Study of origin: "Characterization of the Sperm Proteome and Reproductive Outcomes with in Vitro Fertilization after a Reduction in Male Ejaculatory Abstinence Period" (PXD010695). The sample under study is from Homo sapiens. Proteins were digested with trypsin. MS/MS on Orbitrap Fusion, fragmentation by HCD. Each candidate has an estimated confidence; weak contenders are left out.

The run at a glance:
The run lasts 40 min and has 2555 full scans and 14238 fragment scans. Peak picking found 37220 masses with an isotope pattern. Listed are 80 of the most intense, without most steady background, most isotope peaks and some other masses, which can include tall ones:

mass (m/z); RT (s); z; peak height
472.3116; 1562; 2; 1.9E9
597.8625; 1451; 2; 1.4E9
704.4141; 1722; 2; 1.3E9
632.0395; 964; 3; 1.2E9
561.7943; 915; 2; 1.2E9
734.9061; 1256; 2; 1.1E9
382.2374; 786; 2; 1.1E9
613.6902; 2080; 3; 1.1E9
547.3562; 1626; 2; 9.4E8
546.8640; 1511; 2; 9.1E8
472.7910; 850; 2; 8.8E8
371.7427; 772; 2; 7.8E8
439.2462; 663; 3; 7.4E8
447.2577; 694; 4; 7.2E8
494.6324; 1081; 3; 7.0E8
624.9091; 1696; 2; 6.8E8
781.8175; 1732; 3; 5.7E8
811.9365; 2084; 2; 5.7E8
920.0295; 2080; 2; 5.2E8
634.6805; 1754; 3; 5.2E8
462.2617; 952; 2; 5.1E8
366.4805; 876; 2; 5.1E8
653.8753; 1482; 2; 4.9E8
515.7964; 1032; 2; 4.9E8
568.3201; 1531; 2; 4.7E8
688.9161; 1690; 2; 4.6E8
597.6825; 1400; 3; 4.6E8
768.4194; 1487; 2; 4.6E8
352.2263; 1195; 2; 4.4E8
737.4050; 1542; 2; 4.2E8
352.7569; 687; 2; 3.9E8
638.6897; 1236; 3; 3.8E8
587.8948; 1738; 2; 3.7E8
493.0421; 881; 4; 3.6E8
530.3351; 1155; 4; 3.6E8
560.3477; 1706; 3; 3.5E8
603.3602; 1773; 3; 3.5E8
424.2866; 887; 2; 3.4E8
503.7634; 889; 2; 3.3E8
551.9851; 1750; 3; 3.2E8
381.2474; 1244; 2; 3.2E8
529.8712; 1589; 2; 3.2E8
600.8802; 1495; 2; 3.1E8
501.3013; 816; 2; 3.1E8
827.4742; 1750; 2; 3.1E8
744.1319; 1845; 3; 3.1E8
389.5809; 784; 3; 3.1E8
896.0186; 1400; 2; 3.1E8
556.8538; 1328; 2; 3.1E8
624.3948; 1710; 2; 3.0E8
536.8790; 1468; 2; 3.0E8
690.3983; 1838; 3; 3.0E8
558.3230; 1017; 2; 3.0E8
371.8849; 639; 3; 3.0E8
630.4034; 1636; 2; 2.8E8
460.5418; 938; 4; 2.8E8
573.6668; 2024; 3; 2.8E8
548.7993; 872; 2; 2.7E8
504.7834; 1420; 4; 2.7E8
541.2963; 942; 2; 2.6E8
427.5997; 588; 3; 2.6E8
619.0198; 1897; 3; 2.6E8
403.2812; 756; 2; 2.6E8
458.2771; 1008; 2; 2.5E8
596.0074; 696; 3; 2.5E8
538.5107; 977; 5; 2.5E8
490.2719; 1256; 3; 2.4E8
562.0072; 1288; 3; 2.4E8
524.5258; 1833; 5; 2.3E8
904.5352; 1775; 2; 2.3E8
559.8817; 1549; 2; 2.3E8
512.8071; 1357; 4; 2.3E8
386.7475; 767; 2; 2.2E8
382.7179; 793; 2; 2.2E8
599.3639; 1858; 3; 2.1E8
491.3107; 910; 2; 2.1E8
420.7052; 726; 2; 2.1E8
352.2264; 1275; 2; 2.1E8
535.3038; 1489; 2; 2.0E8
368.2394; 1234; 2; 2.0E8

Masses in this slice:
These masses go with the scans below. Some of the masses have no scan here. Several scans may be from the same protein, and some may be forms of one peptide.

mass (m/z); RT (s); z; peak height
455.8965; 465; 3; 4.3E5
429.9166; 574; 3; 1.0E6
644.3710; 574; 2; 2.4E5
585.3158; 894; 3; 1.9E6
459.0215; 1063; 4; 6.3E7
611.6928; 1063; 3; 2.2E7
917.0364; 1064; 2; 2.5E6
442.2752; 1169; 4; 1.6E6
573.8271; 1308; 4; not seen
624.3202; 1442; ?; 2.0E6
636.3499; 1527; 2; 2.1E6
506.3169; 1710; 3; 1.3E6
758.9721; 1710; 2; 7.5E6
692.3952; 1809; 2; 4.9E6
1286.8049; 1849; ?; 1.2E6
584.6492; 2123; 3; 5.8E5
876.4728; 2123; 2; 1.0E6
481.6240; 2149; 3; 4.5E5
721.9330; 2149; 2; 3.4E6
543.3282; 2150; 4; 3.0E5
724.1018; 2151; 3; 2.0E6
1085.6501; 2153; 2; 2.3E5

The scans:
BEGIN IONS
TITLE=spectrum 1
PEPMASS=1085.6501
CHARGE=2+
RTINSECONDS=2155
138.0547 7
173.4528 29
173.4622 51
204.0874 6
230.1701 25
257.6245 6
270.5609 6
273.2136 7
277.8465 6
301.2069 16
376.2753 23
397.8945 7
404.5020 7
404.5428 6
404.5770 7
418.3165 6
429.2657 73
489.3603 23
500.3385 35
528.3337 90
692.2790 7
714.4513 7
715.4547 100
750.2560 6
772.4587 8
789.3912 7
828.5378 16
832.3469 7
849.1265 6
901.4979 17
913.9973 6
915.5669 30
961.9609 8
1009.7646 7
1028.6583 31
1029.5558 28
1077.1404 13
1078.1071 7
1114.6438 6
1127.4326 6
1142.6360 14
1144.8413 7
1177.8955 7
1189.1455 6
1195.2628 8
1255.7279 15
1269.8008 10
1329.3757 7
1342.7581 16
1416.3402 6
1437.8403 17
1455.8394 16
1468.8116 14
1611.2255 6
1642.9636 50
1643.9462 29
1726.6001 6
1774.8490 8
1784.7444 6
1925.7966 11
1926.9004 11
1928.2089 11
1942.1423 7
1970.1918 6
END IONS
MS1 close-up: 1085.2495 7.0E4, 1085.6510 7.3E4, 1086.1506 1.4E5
Peptide call: [TMT6plex]-AQVPFEQILSLPELK[TMT6plex] - 0.99
Labelled peaks:
  230.1701 intact tag
  273.2136 a1+
  301.2069 b1+
  376.2753 y1+
  429.2657 b2+
  489.3603 y2+
  500.3385 a3+
  528.3337 b3+
  715.4547 y4+
  772.4587 b5+
  828.5378 y5+
  901.4979 b6+
  915.5669 y6+
  1028.6583 y7+
  1029.5558 b7+
  1077.1404 precursor-NH3++
  1114.6438 a8+
  1142.6360 b8+
  1255.7279 b9+
  1269.8008 y9+
  1342.7581 b10+
  1437.8403 b11-H2O+
  1455.8394 b11+
  1642.9636 y12+

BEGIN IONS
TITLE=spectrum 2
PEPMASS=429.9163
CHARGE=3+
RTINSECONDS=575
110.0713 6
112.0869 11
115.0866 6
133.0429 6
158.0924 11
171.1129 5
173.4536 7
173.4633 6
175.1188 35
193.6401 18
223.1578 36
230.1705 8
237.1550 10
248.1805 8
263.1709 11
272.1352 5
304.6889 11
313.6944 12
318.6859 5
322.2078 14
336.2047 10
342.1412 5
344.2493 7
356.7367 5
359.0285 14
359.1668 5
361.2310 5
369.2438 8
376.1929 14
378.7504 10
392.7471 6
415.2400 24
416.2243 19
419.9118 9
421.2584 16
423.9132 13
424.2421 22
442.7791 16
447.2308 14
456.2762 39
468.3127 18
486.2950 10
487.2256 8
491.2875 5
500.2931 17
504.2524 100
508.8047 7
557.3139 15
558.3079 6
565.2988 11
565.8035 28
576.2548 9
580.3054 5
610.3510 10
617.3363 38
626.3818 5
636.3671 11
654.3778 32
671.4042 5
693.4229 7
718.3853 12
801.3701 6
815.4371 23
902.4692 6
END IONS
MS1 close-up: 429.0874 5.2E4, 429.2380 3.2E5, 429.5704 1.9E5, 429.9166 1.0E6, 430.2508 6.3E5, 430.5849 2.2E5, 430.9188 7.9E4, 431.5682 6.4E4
Peptide call: [TMT6plex]-RSPTLGASNR - 0.99
Labelled peaks:
  112.0869 Imm-R-NH3
  158.0924 y1-NH3+
  171.1129 LG internal
  175.1188 y1+
  193.6401 b1++
  230.1705 intact tag
  237.1550 b2++
  272.1352 y2-NH3+
  336.2047 b4++
  359.1668 y3-NH3+
  376.1929 y3+
  392.7471 b5++
  421.2584 b6++
  423.9132 precursor-H2O+++
  424.2421 precursor-NH3+++
  447.2308 y4+
  456.2762 b2-NH3+
  487.2256 y5-NH3+
  491.2875 b8-H2O++
  500.2931 b8++
  504.2524 y5+
  557.3139 b9++
  617.3363 y6+
  654.3778 b4-NH3+
  671.4042 b4+
  718.3853 y7+
  815.4371 y8+
  902.4692 y9+

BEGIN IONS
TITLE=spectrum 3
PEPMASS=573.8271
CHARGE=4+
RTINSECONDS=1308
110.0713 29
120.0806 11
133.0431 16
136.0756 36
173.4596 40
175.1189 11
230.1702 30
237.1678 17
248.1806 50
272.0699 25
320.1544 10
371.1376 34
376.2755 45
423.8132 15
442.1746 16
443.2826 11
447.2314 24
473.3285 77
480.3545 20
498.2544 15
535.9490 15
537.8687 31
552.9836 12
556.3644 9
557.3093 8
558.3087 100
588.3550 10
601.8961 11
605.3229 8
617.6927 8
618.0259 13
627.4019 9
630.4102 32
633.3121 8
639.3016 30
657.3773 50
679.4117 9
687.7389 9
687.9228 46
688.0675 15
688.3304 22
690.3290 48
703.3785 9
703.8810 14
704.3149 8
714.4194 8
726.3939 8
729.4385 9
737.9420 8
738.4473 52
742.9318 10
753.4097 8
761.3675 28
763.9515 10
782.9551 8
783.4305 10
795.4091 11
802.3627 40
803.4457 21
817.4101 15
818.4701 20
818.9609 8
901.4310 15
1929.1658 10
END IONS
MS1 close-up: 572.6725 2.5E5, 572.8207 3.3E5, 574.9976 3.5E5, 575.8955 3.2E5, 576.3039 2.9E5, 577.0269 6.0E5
Peptide call: [TMT6plex]-VNDVC[Carbamidomethyl]TN[Deamidated]GQDLIK[TMT6plex]K[TMT6plex] - 0.98
Labelled peaks:
  133.0431 Imm-C(cam)
  230.1702 intact tag
  376.2755 y1+
  423.8132 y3++
  443.2826 b2+
  480.3545 y4++
  537.8687 y5++
  558.3087 b3+
  601.8961 y6++
  630.4102 y7++
  657.3773 b4+
  679.4117 y8-NH3++
  687.9228 y8++
  729.4385 y9-H2O++
  738.4473 y9++
  817.4101 b5+
  901.4310 b6-NH3+

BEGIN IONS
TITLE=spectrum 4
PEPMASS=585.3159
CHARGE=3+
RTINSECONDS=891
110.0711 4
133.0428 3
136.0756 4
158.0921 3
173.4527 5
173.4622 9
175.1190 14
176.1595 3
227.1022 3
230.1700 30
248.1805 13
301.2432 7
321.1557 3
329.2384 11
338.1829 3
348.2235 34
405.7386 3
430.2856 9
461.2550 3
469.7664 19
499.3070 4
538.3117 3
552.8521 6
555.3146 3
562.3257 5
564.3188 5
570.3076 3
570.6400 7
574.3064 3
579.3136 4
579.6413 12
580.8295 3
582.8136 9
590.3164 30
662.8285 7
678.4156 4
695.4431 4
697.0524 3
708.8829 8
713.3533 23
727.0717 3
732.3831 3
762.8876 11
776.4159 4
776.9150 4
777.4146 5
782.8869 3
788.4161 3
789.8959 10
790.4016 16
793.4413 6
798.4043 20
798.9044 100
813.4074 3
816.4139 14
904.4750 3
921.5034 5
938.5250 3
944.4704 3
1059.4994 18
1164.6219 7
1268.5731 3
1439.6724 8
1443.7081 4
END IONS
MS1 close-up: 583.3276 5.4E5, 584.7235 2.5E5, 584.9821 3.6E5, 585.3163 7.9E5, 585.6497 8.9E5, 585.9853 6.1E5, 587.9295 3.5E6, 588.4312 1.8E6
Peptide call: [TMT6plex]-VTC[Carbamidomethyl]PEQDK[TMT6plex]YR - 0.99
Labelled peaks:
  133.0428 Imm-C(cam)
  136.0756 Imm-Y
  158.0921 y1-NH3+
  175.1190 y1+
  227.1022 PE internal
  230.1700 intact tag
  301.2432 a1+
  321.1557 y2-NH3+
  329.2384 b1+
  338.1829 y2+
  348.2235 y3++
  405.7386 y4++
  430.2856 b2+
  461.2550 y5-NH3++
  469.7664 y5++
  562.3257 a3+
  574.3064 y7-NH3++
  579.3136 precursor-H2O+++
  579.6413 precursor-NH3+++
  582.8136 y7++
  590.3164 b3+
  662.8285 y8++
  678.4156 y3-NH3+
  695.4431 y3+
  708.8829 b8++
  713.3533 y9++
  788.4161 a5+
  793.4413 y4-NH3+
  798.4043 b5-H2O+
  816.4139 b5+
  921.5034 y5-NH3+
  938.5250 y5+
  944.4704 b6+
  1059.4994 b7+
  1164.6219 y7+

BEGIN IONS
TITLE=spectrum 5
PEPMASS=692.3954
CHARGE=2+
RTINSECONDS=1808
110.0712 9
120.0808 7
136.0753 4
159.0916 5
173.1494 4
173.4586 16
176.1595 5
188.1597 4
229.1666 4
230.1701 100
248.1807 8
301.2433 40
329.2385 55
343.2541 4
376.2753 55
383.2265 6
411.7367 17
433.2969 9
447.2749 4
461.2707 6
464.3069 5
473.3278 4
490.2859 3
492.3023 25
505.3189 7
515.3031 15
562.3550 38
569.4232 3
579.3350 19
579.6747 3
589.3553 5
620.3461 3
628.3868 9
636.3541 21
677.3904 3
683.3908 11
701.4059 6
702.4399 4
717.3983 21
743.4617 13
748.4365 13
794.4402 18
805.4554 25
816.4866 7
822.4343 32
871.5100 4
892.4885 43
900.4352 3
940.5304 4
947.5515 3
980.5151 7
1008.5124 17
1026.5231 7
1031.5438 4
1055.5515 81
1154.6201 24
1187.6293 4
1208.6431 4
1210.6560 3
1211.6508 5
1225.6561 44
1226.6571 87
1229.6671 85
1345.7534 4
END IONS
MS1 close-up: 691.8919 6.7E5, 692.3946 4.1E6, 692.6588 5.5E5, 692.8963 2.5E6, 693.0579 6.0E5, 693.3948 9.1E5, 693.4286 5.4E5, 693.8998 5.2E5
Peptide call: [TMT6plex]-VYSGWWK[TMT6plex] - 0.99
Labelled peaks:
  136.0753 Imm-Y
  159.0916 Imm-W
  230.1701 intact tag
  301.2433 a1+
  329.2385 b1+
  376.2753 y1+
  464.3069 a2+
  492.3023 b2+
  562.3550 y2+
  579.3350 b3+
  636.3541 b4+
  683.3908 precursor-H2O++
  748.4365 y3+
  794.4402 a5+
  805.4554 y4+
  822.4343 b5+
  892.4885 y5+
  980.5151 a6+
  1008.5124 b6+
  1055.5515 y6+

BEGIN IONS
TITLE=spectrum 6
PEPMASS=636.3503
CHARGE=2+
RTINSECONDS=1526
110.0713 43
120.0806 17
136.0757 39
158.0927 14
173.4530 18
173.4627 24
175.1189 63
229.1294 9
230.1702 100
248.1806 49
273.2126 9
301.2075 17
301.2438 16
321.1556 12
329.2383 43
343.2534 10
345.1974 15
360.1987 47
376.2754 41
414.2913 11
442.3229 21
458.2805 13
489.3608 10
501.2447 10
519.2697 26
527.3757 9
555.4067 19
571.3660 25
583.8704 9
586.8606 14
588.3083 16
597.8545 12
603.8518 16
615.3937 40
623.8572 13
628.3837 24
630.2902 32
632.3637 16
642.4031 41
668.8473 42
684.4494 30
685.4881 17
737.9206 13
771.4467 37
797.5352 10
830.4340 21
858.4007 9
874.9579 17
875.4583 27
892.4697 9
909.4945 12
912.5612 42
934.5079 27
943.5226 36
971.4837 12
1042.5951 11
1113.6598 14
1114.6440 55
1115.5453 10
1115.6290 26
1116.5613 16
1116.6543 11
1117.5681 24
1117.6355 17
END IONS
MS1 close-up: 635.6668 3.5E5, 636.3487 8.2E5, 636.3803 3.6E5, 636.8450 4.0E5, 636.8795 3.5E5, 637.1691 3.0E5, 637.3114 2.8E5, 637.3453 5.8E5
Peptide call: [TMT6plex]-AILDEYYR - 0.90
Labelled peaks:
  136.0757 Imm-Y
  158.0927 y1-NH3+
  175.1189 y1+
  230.1702 intact tag
  273.2126 a1+
  301.2075 b1+
  321.1556 y2-NH3+
  414.2913 b2+
  501.2447 y3+
  527.3757 b3+
  630.2902 y4+
  642.4031 b4+
  771.4467 b5+
  858.4007 y6+
  934.5079 b6+
  971.4837 y7+
Apparently also in the isolation window: [TMT6plex]-VILEIDNAR [z=2] - y3+ 360.1987, b2+ 442.3229, b3+ 555.4067, y5+ 588.3083, b4+ 684.4494, b5+ 797.5352, y7+ 830.4340, b6+ 912.5612, y8+ 943.5226

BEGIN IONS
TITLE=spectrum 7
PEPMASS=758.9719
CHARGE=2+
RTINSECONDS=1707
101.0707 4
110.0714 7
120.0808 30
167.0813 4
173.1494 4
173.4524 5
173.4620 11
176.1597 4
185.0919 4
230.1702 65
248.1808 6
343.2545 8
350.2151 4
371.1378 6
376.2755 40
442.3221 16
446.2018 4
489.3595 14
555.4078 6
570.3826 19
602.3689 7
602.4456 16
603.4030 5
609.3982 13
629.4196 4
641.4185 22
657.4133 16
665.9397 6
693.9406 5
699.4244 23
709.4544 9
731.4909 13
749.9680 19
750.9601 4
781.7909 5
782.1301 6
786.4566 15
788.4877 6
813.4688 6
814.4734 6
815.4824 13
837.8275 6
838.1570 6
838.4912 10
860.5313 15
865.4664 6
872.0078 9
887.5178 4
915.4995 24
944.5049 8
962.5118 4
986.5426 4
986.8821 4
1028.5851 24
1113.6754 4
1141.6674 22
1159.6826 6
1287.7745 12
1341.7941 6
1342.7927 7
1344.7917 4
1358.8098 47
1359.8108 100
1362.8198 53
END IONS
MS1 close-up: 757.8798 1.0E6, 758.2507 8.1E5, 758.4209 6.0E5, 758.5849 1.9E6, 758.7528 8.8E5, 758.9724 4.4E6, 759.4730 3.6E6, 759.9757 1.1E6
Peptide call: [Acetyl]-GSLK[TMT6plex]EELLK[TMT6plex] - 0.99
Labelled peaks:
  230.1702 intact tag
  376.2755 y1+
  489.3595 y2+
  602.4456 y3+
  609.3982 y6++
  629.4196 a4+
  657.4133 b4+
  665.9397 y7++
  709.4544 y8++
  731.4909 y4+
  749.9680 precursor-H2O++
  786.4566 b5+
  860.5313 y5+
  915.4995 b6+
  1028.5851 b7+
  1113.6754 a8+
  1141.6674 b8+

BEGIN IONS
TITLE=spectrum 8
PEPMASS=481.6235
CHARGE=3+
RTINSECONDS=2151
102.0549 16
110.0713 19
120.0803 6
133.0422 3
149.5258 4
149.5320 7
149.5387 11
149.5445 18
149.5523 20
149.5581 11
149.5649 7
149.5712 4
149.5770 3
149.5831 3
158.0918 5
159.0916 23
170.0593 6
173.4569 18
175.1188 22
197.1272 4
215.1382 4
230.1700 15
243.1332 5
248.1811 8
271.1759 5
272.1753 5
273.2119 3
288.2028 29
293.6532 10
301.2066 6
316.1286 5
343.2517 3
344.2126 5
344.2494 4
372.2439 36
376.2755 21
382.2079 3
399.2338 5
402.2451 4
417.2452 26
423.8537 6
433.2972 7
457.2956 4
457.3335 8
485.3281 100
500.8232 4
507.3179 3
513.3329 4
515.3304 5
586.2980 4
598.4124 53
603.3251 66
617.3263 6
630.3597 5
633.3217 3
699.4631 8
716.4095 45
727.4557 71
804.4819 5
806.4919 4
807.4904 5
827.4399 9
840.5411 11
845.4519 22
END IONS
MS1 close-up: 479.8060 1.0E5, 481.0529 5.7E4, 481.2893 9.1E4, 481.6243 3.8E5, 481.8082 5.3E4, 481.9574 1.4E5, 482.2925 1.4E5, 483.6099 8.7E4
Peptide call: [TMT6plex]-AALLELWELR - 0.99
Labelled peaks:
  102.0549 Imm-E
  158.0918 y1-NH3+
  159.0916 Imm-W
  175.1188 y1+
  215.1382 LE-CO internal
  230.1700 intact tag
  243.1332 LE internal
  271.1759 y2-NH3+
  273.2119 a1+
  288.2028 y2+
  293.6532 y4-NH3++
  301.2066 b1+
  316.1286 WE internal
  344.2494 a2+
  372.2439 b2+
  399.2338 y3-H2O+
  417.2452 y3+
  457.3335 a3+
  485.3281 b3+
  586.2980 y4-NH3+
  598.4124 b4+
  603.3251 y4+
  699.4631 a5+
  716.4095 y5+
  727.4557 b5+
  827.4399 y6-H2O+
  840.5411 b6+
  845.4519 y6+

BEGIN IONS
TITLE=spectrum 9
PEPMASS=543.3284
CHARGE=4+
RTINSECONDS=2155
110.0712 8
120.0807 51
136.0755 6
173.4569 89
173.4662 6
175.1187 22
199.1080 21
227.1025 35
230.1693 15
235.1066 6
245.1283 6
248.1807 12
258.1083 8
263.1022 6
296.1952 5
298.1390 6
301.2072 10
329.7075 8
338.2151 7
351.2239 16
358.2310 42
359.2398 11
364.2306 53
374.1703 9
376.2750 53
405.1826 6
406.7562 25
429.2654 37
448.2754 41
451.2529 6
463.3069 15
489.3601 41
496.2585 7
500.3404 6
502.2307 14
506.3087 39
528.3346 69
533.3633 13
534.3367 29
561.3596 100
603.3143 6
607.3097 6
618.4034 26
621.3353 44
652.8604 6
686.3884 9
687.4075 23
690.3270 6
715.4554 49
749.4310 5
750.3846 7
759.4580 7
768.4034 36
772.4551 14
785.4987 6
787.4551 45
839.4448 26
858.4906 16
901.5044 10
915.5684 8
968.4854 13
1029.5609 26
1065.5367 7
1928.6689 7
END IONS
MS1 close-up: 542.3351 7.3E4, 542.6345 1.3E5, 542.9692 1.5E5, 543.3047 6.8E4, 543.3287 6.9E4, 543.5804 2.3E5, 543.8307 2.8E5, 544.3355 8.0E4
Same neutral mass as scan 1, in a different charge state and at about the same time. Shared peaks include scan 1's b3+, b5+, b6+, b7+, y1+, y2+, y4+ and y6+.
Peptide call: [TMT6plex]-AQVPFEQILSLPELK[TMT6plex] - 0.99
Labelled peaks:
  120.0807 Imm-F
  230.1693 intact tag
  301.2072 b1+
  358.2310 y4++
  374.1703 PFE internal
  376.2750 y1+
  429.2654 b2+
  489.3601 y2+
  500.3404 a3+
  502.2307 PFEQ internal
  528.3346 b3+
  618.4034 y3+
  715.4554 y4+
  772.4551 b5+
  901.5044 b6+
  915.5684 y6+
  1029.5609 b7+

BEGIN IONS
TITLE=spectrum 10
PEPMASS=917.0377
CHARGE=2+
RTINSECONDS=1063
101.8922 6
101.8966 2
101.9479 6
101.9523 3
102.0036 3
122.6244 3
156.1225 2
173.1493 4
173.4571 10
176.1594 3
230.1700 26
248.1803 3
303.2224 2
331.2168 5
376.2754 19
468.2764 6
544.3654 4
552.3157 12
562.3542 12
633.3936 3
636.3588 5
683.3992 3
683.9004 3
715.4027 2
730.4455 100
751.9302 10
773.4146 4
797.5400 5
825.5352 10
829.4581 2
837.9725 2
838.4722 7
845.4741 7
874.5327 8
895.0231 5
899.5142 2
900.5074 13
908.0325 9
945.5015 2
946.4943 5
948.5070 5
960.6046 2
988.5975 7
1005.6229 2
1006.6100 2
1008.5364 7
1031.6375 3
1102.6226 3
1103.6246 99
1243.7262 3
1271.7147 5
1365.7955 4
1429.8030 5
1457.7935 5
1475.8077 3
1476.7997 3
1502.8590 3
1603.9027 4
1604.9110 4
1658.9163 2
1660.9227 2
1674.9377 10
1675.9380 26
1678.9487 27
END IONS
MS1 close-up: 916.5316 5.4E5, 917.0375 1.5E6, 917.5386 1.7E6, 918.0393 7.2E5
Peptide call: [TMT6plex]-THK[TMT6plex]YDPAWK[TMT6plex] - 0.99
Labelled peaks:
  230.1700 intact tag
  303.2224 a1+
  331.2168 b1+
  376.2754 y1+
  468.2764 b2+
  552.3157 b5++
  562.3542 y2+
  633.3936 y3+
  636.3588 b7++
  683.3992 y7++
  683.9004 y7++ iso1
  730.4455 y4+
  751.9302 y8++
  773.4146 HK[TMT6plex]YD internal
  797.5400 a3+
  825.5352 b3+
  845.4741 y5+
  908.0325 precursor-H2O++
  960.6046 a4+
  988.5975 b4+
  1008.5364 y6+
  1103.6246 b5+
  1243.7262 a7+
  1271.7147 b7+
  1365.7955 y7+
  1429.8030 a8+
  1457.7935 b8+
  1502.8590 y8+

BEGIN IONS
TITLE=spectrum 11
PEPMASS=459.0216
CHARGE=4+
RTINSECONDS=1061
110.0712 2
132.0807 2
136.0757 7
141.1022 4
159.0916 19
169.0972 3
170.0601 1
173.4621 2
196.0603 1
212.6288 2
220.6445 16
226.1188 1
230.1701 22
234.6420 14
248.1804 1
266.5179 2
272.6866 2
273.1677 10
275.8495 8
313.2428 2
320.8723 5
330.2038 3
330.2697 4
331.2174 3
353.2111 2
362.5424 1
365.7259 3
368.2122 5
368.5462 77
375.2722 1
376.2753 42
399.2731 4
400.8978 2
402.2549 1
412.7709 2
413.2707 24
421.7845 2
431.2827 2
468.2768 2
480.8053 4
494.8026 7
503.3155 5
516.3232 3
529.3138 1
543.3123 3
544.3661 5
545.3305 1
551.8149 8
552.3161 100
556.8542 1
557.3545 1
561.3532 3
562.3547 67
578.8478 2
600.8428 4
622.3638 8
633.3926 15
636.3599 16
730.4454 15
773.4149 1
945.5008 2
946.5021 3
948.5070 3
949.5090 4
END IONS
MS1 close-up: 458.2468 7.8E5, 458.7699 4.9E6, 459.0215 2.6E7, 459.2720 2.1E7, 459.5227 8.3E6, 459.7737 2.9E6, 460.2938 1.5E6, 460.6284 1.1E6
The same neutral mass as scan 10, in a different charge state and at about the same time. Shared peaks include scan 10's b1+, b2+, b5++, b7++, y1+, y2+, y3+ and y4+.
Peptide call: [TMT6plex]-THK[TMT6plex]YDPAWK[TMT6plex] - 0.99
Labelled peaks:
  110.0712 Imm-H
  136.0757 Imm-Y
  141.1022 PA-CO internal
  159.0916 Imm-W
  169.0972 PA internal
  230.1701 intact tag
  234.6420 b2++
  273.1677 y2-NH3++
  275.8495 b3+++
  330.2038 b4+++
  331.2174 b1+
  365.7259 y4++
  368.5462 b5+++
  376.2753 y1+
  400.8978 b6+++
  413.2707 b3++
  468.2768 b2+
  494.8026 b4++
  543.3123 b5-H2O++
  545.3305 y2-NH3+
  552.3161 b5++
  562.3547 y2+
  600.8428 b6++
  633.3926 y3+
  636.3599 b7++
  730.4454 y4+
  773.4149 HK[TMT6plex]YD internal

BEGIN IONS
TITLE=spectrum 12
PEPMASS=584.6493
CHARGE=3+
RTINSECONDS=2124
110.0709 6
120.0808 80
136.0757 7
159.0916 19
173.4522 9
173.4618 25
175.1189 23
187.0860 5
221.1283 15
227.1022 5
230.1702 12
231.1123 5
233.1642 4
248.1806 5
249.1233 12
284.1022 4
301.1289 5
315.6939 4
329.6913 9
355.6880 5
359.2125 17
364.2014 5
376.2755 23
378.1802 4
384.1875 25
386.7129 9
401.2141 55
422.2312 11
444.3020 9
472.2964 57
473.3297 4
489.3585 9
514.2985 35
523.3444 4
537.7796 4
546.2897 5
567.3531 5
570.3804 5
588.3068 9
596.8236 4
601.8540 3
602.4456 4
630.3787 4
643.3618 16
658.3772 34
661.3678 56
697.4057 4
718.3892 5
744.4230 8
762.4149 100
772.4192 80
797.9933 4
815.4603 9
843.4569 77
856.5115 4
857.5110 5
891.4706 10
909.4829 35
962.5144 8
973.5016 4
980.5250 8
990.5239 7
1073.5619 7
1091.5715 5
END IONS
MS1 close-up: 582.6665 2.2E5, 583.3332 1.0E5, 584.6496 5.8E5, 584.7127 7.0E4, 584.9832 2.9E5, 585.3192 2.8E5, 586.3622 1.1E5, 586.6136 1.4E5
Peptide call: [TMT6plex]-EIWNAFTFLPER - 0.99
Labelled peaks:
  120.0808 Imm-F
  159.0916 Imm-W
  175.1189 y1+
  221.1283 FT-CO internal
  227.1022 PE internal
  230.1702 intact tag
  231.1123 FT-H2O internal
  249.1233 FT internal
  301.1289 WN internal
  359.2125 b1+
  384.1875 y3-NH3+
  401.2141 y3+
  444.3020 a2+
  472.2964 b2+
  514.2985 y4+
  630.3787 a3+
  643.3618 y5-H2O+
  658.3772 b3+
  661.3678 y5+
  744.4230 a4+
  762.4149 y6+
  772.4192 b4+
  815.4603 a5+
  843.4569 b5+
  891.4706 y7-H2O+
  909.4829 y7+
  962.5144 y8-H2O+
  973.5016 b6-NH3+
  980.5250 y8+
  990.5239 b6+
  1073.5619 b7-H2O+
  1091.5715 b7+

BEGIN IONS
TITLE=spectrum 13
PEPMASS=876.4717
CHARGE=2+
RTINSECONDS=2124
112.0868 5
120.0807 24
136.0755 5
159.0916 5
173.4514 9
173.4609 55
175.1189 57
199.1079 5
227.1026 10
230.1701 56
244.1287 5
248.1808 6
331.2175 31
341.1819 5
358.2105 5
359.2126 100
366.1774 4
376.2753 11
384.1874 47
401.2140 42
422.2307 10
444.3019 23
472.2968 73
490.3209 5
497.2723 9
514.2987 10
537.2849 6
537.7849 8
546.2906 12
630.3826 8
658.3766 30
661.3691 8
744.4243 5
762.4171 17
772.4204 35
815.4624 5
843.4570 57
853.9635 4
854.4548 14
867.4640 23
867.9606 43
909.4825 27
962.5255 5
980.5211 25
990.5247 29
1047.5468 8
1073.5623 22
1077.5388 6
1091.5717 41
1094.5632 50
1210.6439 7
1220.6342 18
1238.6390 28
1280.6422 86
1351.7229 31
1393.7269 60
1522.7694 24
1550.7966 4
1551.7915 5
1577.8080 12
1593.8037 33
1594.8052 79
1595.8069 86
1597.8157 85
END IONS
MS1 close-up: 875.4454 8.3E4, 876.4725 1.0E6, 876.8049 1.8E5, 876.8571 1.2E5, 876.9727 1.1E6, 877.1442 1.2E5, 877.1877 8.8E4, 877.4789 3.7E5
The same neutral mass as scan 12, in a different charge state and at about the same time. Recurring here: scan 12's b7+, y1+, y3+, y4+, y5+, y6+, y7+ and y8+.
Peptide call: [TMT6plex]-EIWNAFTFLPER - 0.99
Labelled peaks:
  112.0868 Imm-R-NH3
  120.0807 Imm-F
  159.0916 Imm-W
  175.1189 y1+
  199.1079 PE-CO internal
  227.1026 PE internal
  230.1701 intact tag
  331.2175 a1+
  358.2105 FLP internal
  359.2126 b1+
  384.1874 y3-NH3+
  401.2140 y3+
  444.3019 a2+
  472.2968 b2+
  497.2723 y4-NH3+
  514.2987 y4+
  630.3826 a3+
  658.3766 b3+
  661.3691 y5+
  744.4243 a4+
  762.4171 y6+
  772.4204 b4+
  815.4624 a5+
  843.4570 b5+
  867.4640 precursor-H2O++
  867.9606 precursor-NH3++
  909.4825 y7+
  962.5255 a6+
  980.5211 y8+
  990.5247 b6+
  1073.5623 b7-H2O+
  1077.5388 y9-NH3+
  1091.5717 b7+
  1094.5632 y9+
  1210.6439 a8+
  1220.6342 b8-H2O+
  1238.6390 b8+
  1280.6422 y10+
  1351.7229 b9+
  1393.7269 y11+
  1577.8080 b11+

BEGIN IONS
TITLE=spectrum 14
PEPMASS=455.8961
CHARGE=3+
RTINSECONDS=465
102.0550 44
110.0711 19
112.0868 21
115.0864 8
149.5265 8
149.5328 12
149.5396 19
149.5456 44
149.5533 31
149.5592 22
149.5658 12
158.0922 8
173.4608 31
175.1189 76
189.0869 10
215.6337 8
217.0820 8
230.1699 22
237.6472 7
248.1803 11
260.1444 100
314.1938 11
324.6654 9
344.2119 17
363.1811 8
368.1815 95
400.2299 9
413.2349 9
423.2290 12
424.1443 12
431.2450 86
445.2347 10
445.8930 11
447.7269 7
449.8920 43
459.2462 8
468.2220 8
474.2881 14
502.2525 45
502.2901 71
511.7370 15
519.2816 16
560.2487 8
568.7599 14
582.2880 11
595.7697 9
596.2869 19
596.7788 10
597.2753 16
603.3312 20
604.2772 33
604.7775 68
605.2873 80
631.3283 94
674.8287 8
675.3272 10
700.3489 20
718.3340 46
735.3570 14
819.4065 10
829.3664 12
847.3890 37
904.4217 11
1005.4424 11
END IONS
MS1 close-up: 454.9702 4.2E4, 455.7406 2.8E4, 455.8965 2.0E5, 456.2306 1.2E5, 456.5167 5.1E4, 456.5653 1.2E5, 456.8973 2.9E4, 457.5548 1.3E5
Peptide call: [TMT6plex]-NSAESEGMRR - 0.99
Labelled peaks:
  102.0550 Imm-E
  112.0868 Imm-R-NH3
  158.0922 y1-NH3+
  175.1189 y1+
  189.0869 ES-CO internal
  217.0820 ES internal
  230.1699 intact tag
  260.1444 y4++
  314.1938 y2-NH3+
  324.6654 y5++
  344.2119 b1+
  368.1815 y6++
  413.2349 b2-H2O+
  431.2450 b2+
  445.2347 y3-NH3+
  449.8920 precursor-H2O+++
  468.2220 y8++
  474.2881 a3+
  502.2525 y4-NH3+
  511.7370 y9++
  519.2816 y4+
  596.2869 b9++
  603.3312 a4+
  631.3283 b4+
  700.3489 b5-H2O+
  718.3340 y6-NH3+
  735.3570 y6+
  904.4217 b7+
  1005.4424 y9-NH3+

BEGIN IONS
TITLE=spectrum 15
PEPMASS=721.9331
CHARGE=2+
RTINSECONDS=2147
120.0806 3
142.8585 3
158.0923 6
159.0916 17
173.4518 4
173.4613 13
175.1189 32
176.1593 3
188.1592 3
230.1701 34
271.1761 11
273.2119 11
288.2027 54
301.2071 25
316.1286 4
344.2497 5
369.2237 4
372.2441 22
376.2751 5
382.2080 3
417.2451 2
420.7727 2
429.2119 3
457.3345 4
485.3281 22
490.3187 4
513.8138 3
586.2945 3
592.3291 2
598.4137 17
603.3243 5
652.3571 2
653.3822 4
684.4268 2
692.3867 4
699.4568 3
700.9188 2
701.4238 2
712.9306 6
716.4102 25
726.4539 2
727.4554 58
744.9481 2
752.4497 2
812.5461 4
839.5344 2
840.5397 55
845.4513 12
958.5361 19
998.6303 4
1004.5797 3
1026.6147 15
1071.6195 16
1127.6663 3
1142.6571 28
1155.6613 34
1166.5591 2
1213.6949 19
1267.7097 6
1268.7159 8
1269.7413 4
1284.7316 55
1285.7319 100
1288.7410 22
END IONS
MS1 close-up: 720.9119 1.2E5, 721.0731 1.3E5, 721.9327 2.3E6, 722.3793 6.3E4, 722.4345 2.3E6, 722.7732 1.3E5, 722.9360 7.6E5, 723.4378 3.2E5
Same neutral mass as scan 8, in a different charge state and at about the same time. Shared peaks include that scan's b5+, b6+, y1+, y2+, y3+, y4+, y5+ and y6+.
Peptide call: [TMT6plex]-AALLELWELR - 0.99
Labelled peaks:
  158.0923 y1-NH3+
  159.0916 Imm-W
  175.1189 y1+
  230.1701 intact tag
  271.1761 y2-NH3+
  273.2119 a1+
  288.2027 y2+
  301.2071 b1+
  316.1286 WE internal
  344.2497 a2+
  372.2441 b2+
  417.2451 y3+
  429.2119 ELW internal
  457.3345 a3+
  485.3281 b3+
  586.2945 y4-NH3+
  598.4137 b4+
  603.3243 y4+
  699.4568 a5+
  712.9306 precursor-H2O++
  716.4102 y5+
  727.4554 b5+
  812.5461 a6+
  840.5397 b6+
  845.4513 y6+
  958.5361 y7+
  1026.6147 b7+
  1071.6195 y8+
  1127.6663 a8+
  1142.6571 y9+
  1155.6613 b8+

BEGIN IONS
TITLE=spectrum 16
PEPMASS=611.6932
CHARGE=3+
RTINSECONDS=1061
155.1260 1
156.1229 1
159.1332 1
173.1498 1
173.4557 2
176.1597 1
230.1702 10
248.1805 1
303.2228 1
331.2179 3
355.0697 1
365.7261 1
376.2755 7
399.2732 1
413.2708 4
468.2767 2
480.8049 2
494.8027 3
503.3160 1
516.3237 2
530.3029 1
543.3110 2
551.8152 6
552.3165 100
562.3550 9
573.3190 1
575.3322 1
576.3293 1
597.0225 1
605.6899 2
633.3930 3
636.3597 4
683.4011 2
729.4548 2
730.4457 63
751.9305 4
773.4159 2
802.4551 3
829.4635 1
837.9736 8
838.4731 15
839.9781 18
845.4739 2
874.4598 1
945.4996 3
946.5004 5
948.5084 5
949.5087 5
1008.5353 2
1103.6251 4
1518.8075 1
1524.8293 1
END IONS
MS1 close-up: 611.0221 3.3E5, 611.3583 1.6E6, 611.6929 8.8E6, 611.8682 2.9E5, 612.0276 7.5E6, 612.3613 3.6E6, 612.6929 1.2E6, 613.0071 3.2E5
The same neutral mass as scan 11, in a different charge state and at about the same time. Recurring here: scan 11's b4++, b5++, b7++, y1+, y2+, y3+, y4+ and y4++.
Peptide call: [TMT6plex]-THK[TMT6plex]YDPAWK[TMT6plex] - 0.99
Labelled peaks:
  230.1702 intact tag
  303.2228 a1+
  331.2179 b1+
  365.7261 y4++
  376.2755 y1+
  413.2708 b3++
  468.2767 b2+
  494.8027 b4++
  543.3110 b5-H2O++
  552.3165 b5++
  562.3550 y2+
  605.6899 precursor-H2O+++
  633.3930 y3+
  636.3597 b7++
  683.4011 y7++
  730.4457 y4+
  751.9305 y8++
  773.4159 HK[TMT6plex]YD internal
  845.4739 y5+
  1008.5353 y6+
  1103.6251 b5+

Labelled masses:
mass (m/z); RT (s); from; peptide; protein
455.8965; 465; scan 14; [TMT6plex]-NSAESEGMRR; XPNPEP1
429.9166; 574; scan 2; [TMT6plex]-RSPTLGASNR; MPO
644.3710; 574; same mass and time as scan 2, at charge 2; [TMT6plex]-RSPTLGASNR; MPO
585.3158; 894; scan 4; [TMT6plex]-VTC[Carbamidomethyl]PEQDK[TMT6plex]YR; MPO
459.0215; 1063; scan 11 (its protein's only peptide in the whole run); [TMT6plex]-THK[TMT6plex]YDPAWK[TMT6plex]; PGC (rests on one peptide)
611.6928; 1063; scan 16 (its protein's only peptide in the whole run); [TMT6plex]-THK[TMT6plex]YDPAWK[TMT6plex]; PGC (rests on one peptide)
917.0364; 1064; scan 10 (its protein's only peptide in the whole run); [TMT6plex]-THK[TMT6plex]YDPAWK[TMT6plex]; PGC (rests on one peptide)
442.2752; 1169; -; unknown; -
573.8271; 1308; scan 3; [TMT6plex]-VNDVC[Carbamidomethyl]TN[Deamidated]GQDLIK[TMT6plex]K[TMT6plex]; SPTAN1
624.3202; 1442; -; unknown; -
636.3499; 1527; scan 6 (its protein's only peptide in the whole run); [TMT6plex]-AILDEYYR; CFAP70 (rests on one peptide)
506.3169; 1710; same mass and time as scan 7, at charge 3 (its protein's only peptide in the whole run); [Acetyl]-GSLK[TMT6plex]EELLK[TMT6plex]; SWAP70 (rests on one peptide)
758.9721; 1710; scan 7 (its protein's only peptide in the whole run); [Acetyl]-GSLK[TMT6plex]EELLK[TMT6plex]; SWAP70 (rests on one peptide)
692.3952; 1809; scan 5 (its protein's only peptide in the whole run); [TMT6plex]-VYSGWWK[TMT6plex]; MORN3 (rests on one peptide)
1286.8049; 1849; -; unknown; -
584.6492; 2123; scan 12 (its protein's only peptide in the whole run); [TMT6plex]-EIWNAFTFLPER; TEX36 (rests on one peptide)
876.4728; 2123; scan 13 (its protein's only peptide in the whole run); [TMT6plex]-EIWNAFTFLPER; TEX36 (rests on one peptide)
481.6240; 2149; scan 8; [TMT6plex]-AALLELWELR; SPTAN1
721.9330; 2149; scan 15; [TMT6plex]-AALLELWELR; SPTAN1
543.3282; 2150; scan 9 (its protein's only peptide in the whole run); [TMT6plex]-AQVPFEQILSLPELK[TMT6plex]; CIB1 (rests on one peptide)
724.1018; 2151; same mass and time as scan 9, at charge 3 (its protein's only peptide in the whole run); [TMT6plex]-AQVPFEQILSLPELK[TMT6plex]; CIB1 (rests on one peptide)
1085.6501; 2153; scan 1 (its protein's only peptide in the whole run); [TMT6plex]-AQVPFEQILSLPELK[TMT6plex]; CIB1 (rests on one peptide)

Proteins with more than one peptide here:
- Scans 2 and 4: 2 peptides of Myeloperoxidase (MPO, P05164). These scans cover residues 165-174 and 184-193 of its 745 residues.
- Scans 3, 8 and 15: 2 peptides of Spectrin alpha chain, non-erythrocytic 1 (SPTAN1, Q13813). These scans cover residues 450-459 and 1926-1939 of its 2472 residues.